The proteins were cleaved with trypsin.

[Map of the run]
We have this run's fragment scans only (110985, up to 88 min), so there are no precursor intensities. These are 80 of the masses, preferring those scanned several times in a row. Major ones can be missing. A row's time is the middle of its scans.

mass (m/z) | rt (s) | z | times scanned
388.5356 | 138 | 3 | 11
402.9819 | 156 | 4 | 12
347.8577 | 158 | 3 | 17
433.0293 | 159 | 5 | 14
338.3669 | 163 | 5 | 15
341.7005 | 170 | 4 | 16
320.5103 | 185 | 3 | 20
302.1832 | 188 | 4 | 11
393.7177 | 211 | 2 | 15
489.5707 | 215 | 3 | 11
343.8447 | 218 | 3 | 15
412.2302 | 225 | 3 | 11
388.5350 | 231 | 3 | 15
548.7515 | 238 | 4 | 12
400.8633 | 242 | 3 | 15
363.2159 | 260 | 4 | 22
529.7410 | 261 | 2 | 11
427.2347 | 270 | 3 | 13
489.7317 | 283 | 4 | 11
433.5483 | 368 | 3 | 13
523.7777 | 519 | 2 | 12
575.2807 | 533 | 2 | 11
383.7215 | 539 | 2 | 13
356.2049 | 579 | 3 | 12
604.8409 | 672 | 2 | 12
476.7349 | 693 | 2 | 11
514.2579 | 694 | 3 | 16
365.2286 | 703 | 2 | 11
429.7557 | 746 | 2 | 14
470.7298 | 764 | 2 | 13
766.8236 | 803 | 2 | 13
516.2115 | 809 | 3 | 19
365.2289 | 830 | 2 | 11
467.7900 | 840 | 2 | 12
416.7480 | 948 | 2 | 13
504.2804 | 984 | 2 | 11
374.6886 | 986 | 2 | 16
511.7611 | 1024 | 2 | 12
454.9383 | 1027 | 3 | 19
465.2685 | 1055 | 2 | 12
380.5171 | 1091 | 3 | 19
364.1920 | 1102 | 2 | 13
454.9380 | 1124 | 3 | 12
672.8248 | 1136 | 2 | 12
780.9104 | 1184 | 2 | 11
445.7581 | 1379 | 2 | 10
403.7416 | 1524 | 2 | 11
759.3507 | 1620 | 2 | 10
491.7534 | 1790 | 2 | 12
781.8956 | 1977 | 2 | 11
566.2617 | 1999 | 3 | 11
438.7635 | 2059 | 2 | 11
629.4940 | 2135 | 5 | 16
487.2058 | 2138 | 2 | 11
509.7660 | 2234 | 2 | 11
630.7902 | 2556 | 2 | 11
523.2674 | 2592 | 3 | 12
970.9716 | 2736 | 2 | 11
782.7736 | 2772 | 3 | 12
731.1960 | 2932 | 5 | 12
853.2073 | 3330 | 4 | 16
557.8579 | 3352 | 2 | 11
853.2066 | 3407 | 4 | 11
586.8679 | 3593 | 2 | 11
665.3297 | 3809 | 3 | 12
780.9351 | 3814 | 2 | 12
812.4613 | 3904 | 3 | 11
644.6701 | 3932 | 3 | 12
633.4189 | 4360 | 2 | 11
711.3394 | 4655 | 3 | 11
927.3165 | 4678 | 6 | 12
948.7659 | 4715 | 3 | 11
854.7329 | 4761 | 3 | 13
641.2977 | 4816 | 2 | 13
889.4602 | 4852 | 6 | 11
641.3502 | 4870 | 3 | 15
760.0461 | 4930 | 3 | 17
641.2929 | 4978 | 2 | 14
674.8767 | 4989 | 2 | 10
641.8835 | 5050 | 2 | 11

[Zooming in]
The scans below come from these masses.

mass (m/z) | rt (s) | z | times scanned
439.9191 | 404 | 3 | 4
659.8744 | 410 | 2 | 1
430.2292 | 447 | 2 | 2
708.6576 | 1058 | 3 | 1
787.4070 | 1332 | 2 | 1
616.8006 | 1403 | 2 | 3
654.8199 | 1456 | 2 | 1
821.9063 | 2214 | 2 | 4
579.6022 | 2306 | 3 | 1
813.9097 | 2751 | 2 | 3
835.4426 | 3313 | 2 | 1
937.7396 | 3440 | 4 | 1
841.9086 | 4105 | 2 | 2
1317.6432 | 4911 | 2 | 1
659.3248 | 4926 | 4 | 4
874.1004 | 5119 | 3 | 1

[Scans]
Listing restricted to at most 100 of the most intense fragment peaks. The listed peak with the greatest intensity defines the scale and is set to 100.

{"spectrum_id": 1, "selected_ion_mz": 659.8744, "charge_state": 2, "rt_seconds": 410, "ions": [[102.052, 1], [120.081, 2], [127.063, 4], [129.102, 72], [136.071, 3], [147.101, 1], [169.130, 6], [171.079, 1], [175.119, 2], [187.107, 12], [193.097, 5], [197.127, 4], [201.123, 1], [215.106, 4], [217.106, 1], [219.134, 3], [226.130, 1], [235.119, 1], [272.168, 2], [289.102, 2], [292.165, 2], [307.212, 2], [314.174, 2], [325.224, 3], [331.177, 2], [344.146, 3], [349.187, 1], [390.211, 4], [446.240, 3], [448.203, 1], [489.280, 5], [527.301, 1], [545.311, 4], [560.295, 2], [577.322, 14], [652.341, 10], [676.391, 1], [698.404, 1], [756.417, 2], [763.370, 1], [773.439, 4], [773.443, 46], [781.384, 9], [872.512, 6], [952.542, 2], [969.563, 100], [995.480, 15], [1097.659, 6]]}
Labelled peaks: 175.119 y1 | 193.097 a2 | 197.127 internal PV | 235.119 internal PH | 292.165 internal YK | 325.224 internal KPV | 331.177 b3-H2O | 349.187 b3 | 446.240 b4 | 527.301 b5-H2O | 545.311 b5 | 560.295 y5-NH3 | 577.322 y5 | 676.391 y6 | 756.417 y7-NH3 | 773.443 y7 | 872.512 y8 | 952.542 y9-NH3 | 969.563 y9 | 1097.659 y10
Assignment: GYKPVPVPHAPR picked at isotope +1 (confidence 0.99)

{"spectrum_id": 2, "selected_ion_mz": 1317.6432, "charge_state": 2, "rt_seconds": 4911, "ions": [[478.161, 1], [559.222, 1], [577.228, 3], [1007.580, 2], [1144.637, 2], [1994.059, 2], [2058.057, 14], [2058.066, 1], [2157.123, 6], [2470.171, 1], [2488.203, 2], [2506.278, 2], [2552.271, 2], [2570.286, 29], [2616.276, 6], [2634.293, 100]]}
Labelled peaks: 478.161 b5 | 559.222 b6-H2O | 577.228 b6 | 1007.580 y9 | 1144.637 y10 | 1994.059 y18-CH4SO | 2058.057 y18 | 2157.123 y19 | 2470.171 b23-H2O | 2634.293 precursor
Assignment: GSM(+15.99)ADVPADLM(+15.99)EQIHGLETLFTVK (confidence 0.60) / none of these (confidence 0.40)

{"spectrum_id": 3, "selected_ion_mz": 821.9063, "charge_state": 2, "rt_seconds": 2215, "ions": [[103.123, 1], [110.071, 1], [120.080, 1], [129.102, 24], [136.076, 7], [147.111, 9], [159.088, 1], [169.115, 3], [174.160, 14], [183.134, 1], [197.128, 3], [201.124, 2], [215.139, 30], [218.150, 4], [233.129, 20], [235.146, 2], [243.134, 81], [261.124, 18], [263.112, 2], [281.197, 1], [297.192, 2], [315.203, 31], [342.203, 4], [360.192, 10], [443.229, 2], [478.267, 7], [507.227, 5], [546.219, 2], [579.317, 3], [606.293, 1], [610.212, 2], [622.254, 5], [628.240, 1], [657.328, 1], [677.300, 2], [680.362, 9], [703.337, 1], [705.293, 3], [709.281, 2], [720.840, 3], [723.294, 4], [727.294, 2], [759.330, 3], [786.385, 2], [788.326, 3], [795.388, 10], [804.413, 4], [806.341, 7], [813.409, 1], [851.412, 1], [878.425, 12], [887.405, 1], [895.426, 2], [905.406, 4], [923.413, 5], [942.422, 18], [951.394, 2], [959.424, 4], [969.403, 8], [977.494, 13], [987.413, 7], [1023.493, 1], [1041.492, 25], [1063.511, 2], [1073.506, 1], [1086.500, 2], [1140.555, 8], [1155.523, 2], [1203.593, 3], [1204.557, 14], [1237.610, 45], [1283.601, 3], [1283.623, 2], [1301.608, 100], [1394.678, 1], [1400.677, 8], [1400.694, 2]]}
Labelled peaks: 129.102 y1-H2O | 136.076 imm. Y | 147.111 y1 | 197.128 internal VP | 201.124 y2-NH3 | 215.139 a2 | 218.150 y2 | 233.129 internal PY-CO | 243.134 b2 | 261.124 internal PY | 297.192 y3-H2O | 315.203 y3 | 342.203 b3 | 360.192 internal VPY | 478.267 y4 | 507.227 internal PYVM(+15.99) | 579.317 y5 | 622.254 internal PYVM(+15.99)D | 680.362 y6 | 795.388 y7 | 878.425 y8-CH4SO | 942.422 y8 | 977.494 y9-CH4SO | 1041.492 y9 | 1140.555 y10-CH4SO | 1204.557 y10 | 1237.610 y11-CH4SO | 1283.601 y11-H2O | 1301.608 y11 | 1400.677 y12
Assignment: LEVPYVM(+15.99)DTTYPAK (confidence 0.99)

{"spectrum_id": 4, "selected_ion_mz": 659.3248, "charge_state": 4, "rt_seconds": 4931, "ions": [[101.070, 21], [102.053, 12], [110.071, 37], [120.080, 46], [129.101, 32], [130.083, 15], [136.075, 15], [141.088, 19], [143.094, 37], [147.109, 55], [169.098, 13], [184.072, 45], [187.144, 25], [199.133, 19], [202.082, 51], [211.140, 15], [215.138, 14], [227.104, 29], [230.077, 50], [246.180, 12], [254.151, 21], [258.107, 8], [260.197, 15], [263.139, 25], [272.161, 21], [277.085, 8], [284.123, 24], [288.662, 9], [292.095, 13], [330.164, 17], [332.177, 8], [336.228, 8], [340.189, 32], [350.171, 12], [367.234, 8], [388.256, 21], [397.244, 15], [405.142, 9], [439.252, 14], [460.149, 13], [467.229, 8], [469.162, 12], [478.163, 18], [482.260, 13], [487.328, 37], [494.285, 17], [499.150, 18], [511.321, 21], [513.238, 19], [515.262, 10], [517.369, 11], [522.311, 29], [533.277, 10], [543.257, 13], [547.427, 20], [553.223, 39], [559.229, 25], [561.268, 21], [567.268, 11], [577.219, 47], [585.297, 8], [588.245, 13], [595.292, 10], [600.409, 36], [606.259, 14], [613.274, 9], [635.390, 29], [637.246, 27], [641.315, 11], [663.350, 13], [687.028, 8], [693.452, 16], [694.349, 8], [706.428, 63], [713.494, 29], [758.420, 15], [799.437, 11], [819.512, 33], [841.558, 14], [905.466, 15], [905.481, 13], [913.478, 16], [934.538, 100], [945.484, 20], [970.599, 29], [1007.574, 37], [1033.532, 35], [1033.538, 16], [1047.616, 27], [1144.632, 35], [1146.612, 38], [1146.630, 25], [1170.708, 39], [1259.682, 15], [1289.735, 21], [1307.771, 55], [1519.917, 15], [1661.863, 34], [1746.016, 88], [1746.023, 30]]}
Labelled peaks: 101.070 imm. Q | 110.071 imm. H | 120.080 imm. F | 129.101 y1-H2O | 246.180 y2 | 292.095 b3 | 460.149 b5-H2O | 478.163 b5 | 945.484 y16^2 | 1007.574 y9 | 1144.632 y10 | 1661.863 y14
Assignment: GSM(+15.99)ADVPADLM(+15.99)EQIHGLETLFTVK (confidence 0.90)
Looks chimeric with: NDPELVHSIEQLLVQIK (3+, m/z 659.03): 230.077 b2 | 260.197 y2 | 388.256 y3 | 600.409 y5 | 713.494 y6 | 1170.708 y10 | 1307.771 y11 | 1519.917 y13 | 1746.016 y15

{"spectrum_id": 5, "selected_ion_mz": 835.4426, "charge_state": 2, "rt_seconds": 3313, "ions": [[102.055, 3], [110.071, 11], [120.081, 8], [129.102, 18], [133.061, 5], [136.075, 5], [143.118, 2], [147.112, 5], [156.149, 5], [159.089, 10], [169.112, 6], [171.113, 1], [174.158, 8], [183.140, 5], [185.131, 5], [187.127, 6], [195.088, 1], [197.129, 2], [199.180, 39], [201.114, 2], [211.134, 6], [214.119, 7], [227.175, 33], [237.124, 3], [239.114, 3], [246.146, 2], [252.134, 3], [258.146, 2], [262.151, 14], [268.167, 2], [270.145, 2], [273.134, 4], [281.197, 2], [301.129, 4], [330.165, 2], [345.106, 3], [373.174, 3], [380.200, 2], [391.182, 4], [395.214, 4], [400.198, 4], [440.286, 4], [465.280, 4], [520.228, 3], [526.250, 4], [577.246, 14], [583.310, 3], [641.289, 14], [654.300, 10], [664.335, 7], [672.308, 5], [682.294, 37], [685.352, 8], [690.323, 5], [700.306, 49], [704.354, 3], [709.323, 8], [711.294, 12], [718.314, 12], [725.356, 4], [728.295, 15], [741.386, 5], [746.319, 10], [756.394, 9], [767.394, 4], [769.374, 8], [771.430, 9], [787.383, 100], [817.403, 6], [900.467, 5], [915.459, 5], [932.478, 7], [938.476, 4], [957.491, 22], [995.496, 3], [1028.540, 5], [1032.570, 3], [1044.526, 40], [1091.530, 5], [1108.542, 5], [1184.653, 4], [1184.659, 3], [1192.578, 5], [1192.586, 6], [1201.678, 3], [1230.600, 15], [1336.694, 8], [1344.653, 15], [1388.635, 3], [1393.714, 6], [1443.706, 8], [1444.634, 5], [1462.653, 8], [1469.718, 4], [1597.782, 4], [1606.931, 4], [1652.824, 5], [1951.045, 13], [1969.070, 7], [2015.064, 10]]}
Labelled peaks: 102.055 imm. E | 129.102 y1-H2O | 147.112 y1 | 199.180 a2 | 227.175 b2 | 258.146 internal SGI | 268.167 internal GIP | 373.174 y3-H2O | 391.182 y3 | 400.198 internal VNW | 440.286 b4 | 520.228 y4 | 526.250 internal PIGEE | 577.246 y5 | 690.323 y6 | 769.374 y7-H2O | 787.383 y7 | 900.467 y8 | 957.491 y9 | 1044.526 y10 | 1230.600 y11 | 1344.653 y12 | 1443.706 y13
Assignment: LIVNWSGIPIGEEDK (confidence 0.99)

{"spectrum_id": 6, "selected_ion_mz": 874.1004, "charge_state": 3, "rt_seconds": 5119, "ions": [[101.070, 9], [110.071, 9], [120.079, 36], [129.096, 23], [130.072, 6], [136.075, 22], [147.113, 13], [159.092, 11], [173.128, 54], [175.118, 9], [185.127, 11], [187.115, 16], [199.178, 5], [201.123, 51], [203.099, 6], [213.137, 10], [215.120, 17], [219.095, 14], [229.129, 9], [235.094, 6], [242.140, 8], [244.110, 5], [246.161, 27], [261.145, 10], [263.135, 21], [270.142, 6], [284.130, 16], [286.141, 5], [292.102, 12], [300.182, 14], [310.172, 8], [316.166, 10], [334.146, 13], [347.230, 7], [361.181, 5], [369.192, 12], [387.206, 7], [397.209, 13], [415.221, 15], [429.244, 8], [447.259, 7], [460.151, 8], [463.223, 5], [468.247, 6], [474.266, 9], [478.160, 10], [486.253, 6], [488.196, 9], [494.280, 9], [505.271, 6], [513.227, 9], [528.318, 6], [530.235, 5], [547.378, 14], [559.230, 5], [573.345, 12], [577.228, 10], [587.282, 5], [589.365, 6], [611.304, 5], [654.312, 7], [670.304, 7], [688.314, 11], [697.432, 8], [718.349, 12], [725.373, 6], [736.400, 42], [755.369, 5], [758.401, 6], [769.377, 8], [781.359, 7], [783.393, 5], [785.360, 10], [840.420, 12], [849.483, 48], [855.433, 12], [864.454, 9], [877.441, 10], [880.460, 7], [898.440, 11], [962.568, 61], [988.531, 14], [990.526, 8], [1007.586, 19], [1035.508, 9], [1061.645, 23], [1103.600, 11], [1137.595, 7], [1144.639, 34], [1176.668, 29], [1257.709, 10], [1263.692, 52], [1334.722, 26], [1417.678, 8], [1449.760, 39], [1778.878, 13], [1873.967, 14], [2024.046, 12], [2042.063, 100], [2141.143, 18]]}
Labelled peaks: 101.070 imm. Q | 110.071 imm. H | 120.079 imm. F | 147.113 y1 | 286.141 internal ADV | 292.102 b3 | 347.230 y3 | 397.209 internal PADL | 460.151 b5-H2O | 478.160 b5 | 513.227 b6-CH4SO | 577.228 b6 | 589.365 y5-H2O | 1007.586 y9 | 1144.639 y10 | 1257.709 y11 | 1873.967 y16 | 2024.046 y18-H2O | 2042.063 y18 | 2141.143 y19
Assignment: GSM(+15.99)ADVPADLMEQIHGLETLFTVK picked at isotope +2 (confidence 0.80) / none of these (confidence 0.20)

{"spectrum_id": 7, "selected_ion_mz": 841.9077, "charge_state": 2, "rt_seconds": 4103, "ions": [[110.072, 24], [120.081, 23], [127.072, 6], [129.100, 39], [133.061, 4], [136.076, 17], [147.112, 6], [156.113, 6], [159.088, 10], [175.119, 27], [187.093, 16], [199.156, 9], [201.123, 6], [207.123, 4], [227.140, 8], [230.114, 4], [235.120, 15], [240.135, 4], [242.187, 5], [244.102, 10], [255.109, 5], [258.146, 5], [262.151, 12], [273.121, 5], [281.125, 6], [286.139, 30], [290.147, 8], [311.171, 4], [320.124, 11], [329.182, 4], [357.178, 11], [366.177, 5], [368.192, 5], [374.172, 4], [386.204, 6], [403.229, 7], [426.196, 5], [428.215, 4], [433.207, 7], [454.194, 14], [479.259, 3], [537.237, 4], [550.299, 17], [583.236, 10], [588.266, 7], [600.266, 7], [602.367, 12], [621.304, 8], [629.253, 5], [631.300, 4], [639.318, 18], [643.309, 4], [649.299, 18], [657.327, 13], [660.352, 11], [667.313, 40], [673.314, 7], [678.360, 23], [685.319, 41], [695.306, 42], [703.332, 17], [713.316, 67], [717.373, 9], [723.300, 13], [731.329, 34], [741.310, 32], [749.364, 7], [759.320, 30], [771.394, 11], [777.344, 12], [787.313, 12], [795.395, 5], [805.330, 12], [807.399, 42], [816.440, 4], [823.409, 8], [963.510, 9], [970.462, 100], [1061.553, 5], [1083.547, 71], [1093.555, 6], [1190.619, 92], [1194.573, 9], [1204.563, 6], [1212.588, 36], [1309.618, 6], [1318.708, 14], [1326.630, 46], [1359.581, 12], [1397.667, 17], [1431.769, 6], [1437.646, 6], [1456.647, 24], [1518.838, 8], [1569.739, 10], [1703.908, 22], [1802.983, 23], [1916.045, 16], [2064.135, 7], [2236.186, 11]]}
Labelled peaks: 120.081 imm. F | 136.076 imm. Y | 175.119 y1 | 258.146 a3 | 273.121 y2-NH3 | 286.139 b3 | 290.147 y2 | 329.182 a4 | 357.178 b4 | 386.204 y3-NH3 | 403.229 y3 | 428.215 internal LANE | 454.194 b5-NH3 | 550.299 y4 | 583.236 b6-NH3 | 600.266 b6 | 660.352 y5-H2O | 678.360 y5 | 807.399 y6 | 970.462 y7 | 1083.547 y8 | 1194.573 y9-H2O | 1212.588 y9 | 1326.630 y10 | 1397.667 y11
Assignment: GDLANELYEQFLDR (confidence 0.99)

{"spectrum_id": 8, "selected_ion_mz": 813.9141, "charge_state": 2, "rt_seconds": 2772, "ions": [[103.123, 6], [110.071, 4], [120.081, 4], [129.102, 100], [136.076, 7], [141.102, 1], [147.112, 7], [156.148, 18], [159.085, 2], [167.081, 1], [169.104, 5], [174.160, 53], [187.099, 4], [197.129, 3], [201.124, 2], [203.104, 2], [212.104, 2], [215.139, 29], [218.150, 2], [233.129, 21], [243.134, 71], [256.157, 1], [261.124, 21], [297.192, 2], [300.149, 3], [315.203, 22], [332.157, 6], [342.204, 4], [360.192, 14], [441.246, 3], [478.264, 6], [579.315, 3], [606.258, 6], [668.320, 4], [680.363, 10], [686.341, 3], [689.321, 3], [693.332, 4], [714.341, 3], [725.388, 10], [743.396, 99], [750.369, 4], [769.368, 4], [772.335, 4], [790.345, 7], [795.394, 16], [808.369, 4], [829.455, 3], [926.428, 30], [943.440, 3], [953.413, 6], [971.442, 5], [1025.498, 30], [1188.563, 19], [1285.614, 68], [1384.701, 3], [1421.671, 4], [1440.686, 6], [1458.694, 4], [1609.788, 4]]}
Relative to scan 3, the neutral mass is about 15.98 Da lighter. The peaks in common include scan 3's b3, y1, y2, y3, y4, y5, y6 and y7. Moved by the same mass: that scan's y8 to 926.428, y9 to 1025.498, y10 to 1188.563, y11 to 1285.614.
Labelled peaks: 129.102 y1-H2O | 136.076 imm. Y | 147.112 y1 | 197.129 internal VP | 201.124 y2-NH3 | 203.104 internal TT | 215.139 a2 | 218.150 y2 | 233.129 internal PY-CO | 243.134 b2 | 261.124 internal PY | 297.192 y3-H2O | 315.203 y3 | 342.204 b3 | 360.192 internal VPY | 478.264 y4 | 579.315 y5 | 606.258 internal PYVMD | 680.363 y6 | 795.394 y7 | 926.428 y8 | 1025.498 y9 | 1188.563 y10 | 1285.614 y11
Assignment: LEVPYVMDTTYPAK (confidence 0.90)

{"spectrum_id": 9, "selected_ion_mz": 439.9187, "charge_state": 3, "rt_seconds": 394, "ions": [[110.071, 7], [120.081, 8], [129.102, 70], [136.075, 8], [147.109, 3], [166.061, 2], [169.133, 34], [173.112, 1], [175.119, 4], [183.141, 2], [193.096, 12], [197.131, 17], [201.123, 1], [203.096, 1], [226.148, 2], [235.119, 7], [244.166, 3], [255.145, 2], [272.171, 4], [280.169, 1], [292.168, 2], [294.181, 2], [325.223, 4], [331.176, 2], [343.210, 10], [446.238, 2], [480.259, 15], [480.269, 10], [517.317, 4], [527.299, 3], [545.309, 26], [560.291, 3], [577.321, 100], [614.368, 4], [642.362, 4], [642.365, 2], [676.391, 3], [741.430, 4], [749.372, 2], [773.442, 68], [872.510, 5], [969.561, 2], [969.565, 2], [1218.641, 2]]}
Labelled peaks: 110.071 imm. H | 136.075 imm. Y | 169.133 internal PV-CO | 175.119 y1 | 193.096 a2 | 197.131 internal PV | 235.119 internal PH | 255.145 y2-NH3 | 272.171 y2 | 292.168 internal YK | 294.181 internal PVP | 325.223 internal KPV | 331.176 b3-H2O | 343.210 y3 | 446.238 b4 | 480.269 y4 | 517.317 a5 | 527.299 b5-H2O | 545.309 b5 | 560.291 y5-NH3 | 577.321 y5 | 614.368 a6 | 642.362 b6 | 676.391 y6 | 741.430 b7 | 773.442 y7 | 872.510 y8 | 969.561 y9
Assignment: GYKPVPVPHAPR (confidence 0.99)

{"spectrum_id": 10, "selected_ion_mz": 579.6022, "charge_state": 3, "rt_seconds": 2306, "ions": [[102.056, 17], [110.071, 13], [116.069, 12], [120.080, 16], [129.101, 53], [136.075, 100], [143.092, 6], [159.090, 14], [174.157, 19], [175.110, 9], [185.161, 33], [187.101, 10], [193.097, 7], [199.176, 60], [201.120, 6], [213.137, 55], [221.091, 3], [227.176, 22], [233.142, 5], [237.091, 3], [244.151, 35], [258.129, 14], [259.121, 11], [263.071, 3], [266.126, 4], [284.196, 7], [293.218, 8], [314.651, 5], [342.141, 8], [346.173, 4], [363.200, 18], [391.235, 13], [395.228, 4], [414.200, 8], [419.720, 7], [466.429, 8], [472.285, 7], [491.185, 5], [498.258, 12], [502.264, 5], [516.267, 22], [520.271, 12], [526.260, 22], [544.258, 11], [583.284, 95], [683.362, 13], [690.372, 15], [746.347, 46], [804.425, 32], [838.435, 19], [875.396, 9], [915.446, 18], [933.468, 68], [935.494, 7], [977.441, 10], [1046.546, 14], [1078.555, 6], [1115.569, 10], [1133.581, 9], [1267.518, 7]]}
Labelled peaks: 102.056 imm. E | 136.075 imm. Y | 159.090 imm. W | 185.161 a2 | 284.196 b3 | 346.173 y3-NH3 | 363.200 y3 | 526.260 y4 | 583.284 y5 | 746.347 y6 | 875.396 y7 | 1267.518 y10
Assignment: LVAWYDNEYGYSTR (confidence 0.99)

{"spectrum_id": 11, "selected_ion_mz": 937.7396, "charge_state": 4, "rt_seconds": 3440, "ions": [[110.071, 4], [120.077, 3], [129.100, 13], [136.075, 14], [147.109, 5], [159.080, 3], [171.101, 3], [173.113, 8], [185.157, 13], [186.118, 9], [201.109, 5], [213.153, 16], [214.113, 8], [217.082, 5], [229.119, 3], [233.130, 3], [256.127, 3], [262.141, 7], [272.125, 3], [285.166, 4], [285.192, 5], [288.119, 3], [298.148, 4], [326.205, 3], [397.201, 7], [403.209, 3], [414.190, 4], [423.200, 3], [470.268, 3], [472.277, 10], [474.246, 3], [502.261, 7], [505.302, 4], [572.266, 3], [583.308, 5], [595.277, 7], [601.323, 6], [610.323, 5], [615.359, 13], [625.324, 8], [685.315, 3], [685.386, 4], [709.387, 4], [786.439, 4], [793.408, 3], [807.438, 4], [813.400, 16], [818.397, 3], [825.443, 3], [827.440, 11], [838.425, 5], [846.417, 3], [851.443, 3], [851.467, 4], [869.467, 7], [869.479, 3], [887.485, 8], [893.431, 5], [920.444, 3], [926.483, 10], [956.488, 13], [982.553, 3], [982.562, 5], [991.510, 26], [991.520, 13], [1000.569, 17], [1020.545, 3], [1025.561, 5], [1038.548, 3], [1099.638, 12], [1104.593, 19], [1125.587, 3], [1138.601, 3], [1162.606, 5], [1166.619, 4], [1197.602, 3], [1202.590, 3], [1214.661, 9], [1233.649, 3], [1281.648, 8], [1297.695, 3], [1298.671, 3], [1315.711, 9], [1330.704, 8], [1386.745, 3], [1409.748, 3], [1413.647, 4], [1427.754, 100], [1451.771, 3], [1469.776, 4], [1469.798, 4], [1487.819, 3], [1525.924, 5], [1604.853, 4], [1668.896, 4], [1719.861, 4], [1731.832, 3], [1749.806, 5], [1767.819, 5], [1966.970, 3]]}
Labelled peaks: 110.071 imm. H | 136.075 imm. Y | 217.082 internal DT | 229.119 internal ID | 262.141 y2 | 272.125 internal AEA | 288.119 internal DTA | 403.209 internal PPAH | 472.277 y4 | 583.308 y5-H2O | 601.323 y5 | 615.359 internal PPAHVL | 685.386 b6 | 786.439 b7 | 813.400 y7 | 869.467 b8-H2O | 887.485 b8 | 926.483 y8 | 982.553 b9-H2O | 1000.569 b9 | 1025.561 y9 | 1099.638 b10 | 1162.606 y10 | 1214.661 b11 | 1233.649 y11 | 1297.695 b12-H2O | 1315.711 b12 | 1330.704 y12 | 1386.745 b13 | 1409.748 y13-H2O | 1427.754 y13 | 1469.776 b14-H2O | 1668.896 y16
Assignment: KIDLTNTTLVDTATYSAEAAAAVPPAHVLPDEPIDK (confidence 0.99)

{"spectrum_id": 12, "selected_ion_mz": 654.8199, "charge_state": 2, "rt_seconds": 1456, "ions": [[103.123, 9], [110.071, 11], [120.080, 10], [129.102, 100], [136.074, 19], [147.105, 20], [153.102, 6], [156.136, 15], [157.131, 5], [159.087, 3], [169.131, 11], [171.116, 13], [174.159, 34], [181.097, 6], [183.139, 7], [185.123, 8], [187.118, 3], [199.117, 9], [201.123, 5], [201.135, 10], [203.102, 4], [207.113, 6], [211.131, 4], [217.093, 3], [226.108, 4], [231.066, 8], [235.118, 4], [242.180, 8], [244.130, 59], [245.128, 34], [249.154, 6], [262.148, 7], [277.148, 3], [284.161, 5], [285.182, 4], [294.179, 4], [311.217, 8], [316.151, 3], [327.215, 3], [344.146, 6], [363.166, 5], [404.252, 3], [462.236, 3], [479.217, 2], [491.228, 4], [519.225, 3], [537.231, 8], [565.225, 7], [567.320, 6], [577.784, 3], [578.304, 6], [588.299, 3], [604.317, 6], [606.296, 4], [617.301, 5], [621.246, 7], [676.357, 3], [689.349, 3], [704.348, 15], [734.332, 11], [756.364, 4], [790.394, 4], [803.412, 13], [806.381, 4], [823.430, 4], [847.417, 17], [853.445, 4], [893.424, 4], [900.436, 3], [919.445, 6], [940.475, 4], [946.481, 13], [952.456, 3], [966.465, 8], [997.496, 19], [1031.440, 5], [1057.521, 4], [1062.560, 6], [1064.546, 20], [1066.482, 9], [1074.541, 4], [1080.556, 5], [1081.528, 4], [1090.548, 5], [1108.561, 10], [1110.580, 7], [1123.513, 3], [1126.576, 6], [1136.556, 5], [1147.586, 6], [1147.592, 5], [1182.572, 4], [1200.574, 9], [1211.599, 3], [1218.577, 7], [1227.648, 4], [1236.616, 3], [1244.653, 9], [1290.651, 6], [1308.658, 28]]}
Labelled peaks: 136.074 imm. Y | 207.113 a2 | 245.128 y2-NH3 | 262.148 y2 | 363.166 b3 | 462.236 b4 | 621.246 y5 | 734.332 y6 | 847.417 y7 | 946.481 y8 | 1057.521 y9-NH3 | 1074.541 y9
Assignment: AYQVLIDEDSR (confidence 0.90)

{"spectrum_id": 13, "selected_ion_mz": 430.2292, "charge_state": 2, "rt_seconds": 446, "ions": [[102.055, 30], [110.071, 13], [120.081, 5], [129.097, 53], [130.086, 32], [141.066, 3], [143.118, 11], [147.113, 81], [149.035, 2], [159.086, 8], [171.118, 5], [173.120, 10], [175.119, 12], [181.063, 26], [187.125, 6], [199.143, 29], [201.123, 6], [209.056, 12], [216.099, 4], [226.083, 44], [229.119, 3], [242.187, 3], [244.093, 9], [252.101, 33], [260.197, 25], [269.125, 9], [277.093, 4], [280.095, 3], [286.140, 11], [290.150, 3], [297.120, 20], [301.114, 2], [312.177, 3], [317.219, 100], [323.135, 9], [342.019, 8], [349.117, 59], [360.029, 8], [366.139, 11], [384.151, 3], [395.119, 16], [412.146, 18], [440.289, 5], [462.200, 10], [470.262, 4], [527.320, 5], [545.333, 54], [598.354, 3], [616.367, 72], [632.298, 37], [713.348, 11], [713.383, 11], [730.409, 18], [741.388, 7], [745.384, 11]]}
Labelled peaks: 102.055 a1 | 130.086 y1-NH3 | 147.113 y1 | 201.123 internal DI-CO | 216.099 a2 | 226.083 b2-H2O | 229.119 internal DI | 242.187 y2-H2O | 244.093 b2 | 260.197 y2 | 286.140 internal DIG | 297.120 b3-H2O | 301.114 internal NAD | 317.219 y3 | 412.146 b4-H2O | 527.320 y5-H2O | 545.333 y5 | 598.354 y6-H2O | 616.367 y6 | 713.348 b7 | 713.383 y7-NH3 | 730.409 y7
Assignment: ENADIGLK (confidence 0.99)

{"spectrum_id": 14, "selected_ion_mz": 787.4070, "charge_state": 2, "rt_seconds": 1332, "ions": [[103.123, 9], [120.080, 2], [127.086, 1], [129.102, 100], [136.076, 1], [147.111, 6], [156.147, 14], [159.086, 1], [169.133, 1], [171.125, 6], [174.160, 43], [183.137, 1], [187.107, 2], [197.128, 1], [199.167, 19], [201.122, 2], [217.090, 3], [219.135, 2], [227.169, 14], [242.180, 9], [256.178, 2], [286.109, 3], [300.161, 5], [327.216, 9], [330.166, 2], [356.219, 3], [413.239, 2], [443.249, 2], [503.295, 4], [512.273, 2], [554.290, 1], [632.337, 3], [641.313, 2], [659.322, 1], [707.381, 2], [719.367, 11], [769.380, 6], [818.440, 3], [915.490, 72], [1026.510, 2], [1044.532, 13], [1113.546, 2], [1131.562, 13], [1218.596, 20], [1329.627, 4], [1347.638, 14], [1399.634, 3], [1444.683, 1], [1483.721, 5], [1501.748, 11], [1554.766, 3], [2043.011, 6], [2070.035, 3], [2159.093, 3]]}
Labelled peaks: 330.166 internal LES | 356.219 b3 | 443.249 b4 | 503.295 y4 | 512.273 b5-H2O | 632.337 y5 | 641.313 b6-H2O | 659.322 b6 | 719.367 y6 | 818.440 y7 | 915.490 y8 | 1044.532 y9 | 1113.546 y10-H2O | 1131.562 y10 | 1218.596 y11 | 1329.627 y12-H2O | 1347.638 y12
Assignment: LLESSEPVSESLQR (confidence 0.99)

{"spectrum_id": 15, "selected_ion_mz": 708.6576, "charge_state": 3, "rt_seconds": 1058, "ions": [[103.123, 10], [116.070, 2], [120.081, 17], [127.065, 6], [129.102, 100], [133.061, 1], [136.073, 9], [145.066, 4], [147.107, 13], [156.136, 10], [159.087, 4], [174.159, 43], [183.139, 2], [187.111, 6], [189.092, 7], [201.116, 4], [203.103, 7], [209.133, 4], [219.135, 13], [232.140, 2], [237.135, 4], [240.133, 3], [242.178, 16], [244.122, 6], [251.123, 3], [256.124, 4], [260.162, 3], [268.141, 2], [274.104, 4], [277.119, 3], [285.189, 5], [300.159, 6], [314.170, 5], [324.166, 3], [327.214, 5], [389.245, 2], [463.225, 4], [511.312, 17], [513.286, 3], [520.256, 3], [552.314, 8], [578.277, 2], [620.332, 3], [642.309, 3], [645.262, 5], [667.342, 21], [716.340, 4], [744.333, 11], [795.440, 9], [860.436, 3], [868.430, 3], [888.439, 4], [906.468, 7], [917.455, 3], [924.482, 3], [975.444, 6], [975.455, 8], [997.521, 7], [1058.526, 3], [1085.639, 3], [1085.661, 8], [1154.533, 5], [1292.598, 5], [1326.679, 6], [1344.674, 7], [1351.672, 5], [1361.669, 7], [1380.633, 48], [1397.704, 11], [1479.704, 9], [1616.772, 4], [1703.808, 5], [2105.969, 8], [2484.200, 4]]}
Labelled peaks: 120.081 imm. F | 136.073 imm. Y | 274.104 b3 | 324.166 internal SHV | 520.256 y8^2 | 552.314 y4 | 645.262 b6 | 667.342 y5 | 716.340 a7 | 744.333 b7 | 795.440 y6 | 906.468 y7-H2O | 924.482 y7 | 1154.533 y9 | 1380.633 y11 | 1479.704 y12 | 1616.772 y13 | 1703.808 y14
Assignment: DGTFSHVPEDDEKDYITR (confidence 0.99)

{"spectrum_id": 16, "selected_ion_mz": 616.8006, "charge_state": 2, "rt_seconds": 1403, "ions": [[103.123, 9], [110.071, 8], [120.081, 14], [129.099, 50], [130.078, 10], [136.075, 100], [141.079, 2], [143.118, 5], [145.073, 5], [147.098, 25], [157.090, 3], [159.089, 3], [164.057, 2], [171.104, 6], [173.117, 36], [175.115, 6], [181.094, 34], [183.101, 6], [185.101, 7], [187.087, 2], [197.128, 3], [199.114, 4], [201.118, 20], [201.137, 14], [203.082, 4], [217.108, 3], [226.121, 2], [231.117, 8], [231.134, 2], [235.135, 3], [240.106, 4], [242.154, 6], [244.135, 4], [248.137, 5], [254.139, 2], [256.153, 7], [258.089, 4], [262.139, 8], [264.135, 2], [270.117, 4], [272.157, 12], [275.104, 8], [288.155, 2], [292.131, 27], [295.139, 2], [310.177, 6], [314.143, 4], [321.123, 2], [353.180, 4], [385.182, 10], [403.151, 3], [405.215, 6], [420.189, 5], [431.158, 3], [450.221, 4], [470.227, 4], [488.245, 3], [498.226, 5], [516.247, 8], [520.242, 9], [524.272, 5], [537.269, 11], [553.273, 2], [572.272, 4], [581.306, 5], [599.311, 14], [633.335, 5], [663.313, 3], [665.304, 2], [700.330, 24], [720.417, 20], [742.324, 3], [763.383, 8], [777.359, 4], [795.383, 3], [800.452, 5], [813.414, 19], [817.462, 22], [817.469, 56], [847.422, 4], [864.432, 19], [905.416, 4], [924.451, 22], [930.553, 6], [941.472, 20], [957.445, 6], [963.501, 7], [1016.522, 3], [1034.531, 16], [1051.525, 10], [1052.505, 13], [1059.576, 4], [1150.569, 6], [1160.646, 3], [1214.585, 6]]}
Labelled peaks: 120.081 imm. F | 136.075 imm. Y | 262.139 y2 | 264.135 a2 | 275.104 b2-NH3 | 292.131 b2 | 405.215 internal QLY | 420.189 b3 | 516.247 b4-NH3 | 520.242 y4-NH3 | 537.269 y4 | 700.330 y5 | 813.414 y6 | 924.451 y7-NH3 | 941.472 y7 | 1051.525 y8-H2O | 1052.505 y8-NH3
Assignment: YQQLYQFDK (confidence 0.99)
Looks chimeric with: EASDIATTELPPTHPIR (3+, m/z 616.65): 720.417 y6 | 817.469 y7 | 930.553 y8 | 1160.646 y10

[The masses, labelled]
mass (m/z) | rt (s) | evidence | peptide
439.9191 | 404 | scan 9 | GYKPVPVPHAPR
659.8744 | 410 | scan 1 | GYKPVPVPHAPR picked at isotope +1
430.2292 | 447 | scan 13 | ENADIGLK
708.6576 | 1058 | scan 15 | DGTFSHVPEDDEKDYITR
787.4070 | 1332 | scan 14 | LLESSEPVSESLQR
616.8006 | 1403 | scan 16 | YQQLYQFDK
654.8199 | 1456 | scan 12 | AYQVLIDEDSR
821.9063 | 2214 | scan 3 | LEVPYVM(+15.99)DTTYPAK
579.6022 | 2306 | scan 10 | LVAWYDNEYGYSTR
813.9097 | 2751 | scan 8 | LEVPYVMDTTYPAK
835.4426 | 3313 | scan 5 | LIVNWSGIPIGEEDK
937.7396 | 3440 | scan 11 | KIDLTNTTLVDTATYSAEAAAAVPPAHVLPDEPIDK
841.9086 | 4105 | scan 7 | GDLANELYEQFLDR
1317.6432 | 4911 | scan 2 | GSM(+15.99)ADVPADLM(+15.99)EQIHGLETLFTVK (uncertain)
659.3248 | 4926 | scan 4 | GSM(+15.99)ADVPADLM(+15.99)EQIHGLETLFTVK
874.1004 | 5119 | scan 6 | GSM(+15.99)ADVPADLMEQIHGLETLFTVK picked at isotope +2 (uncertain)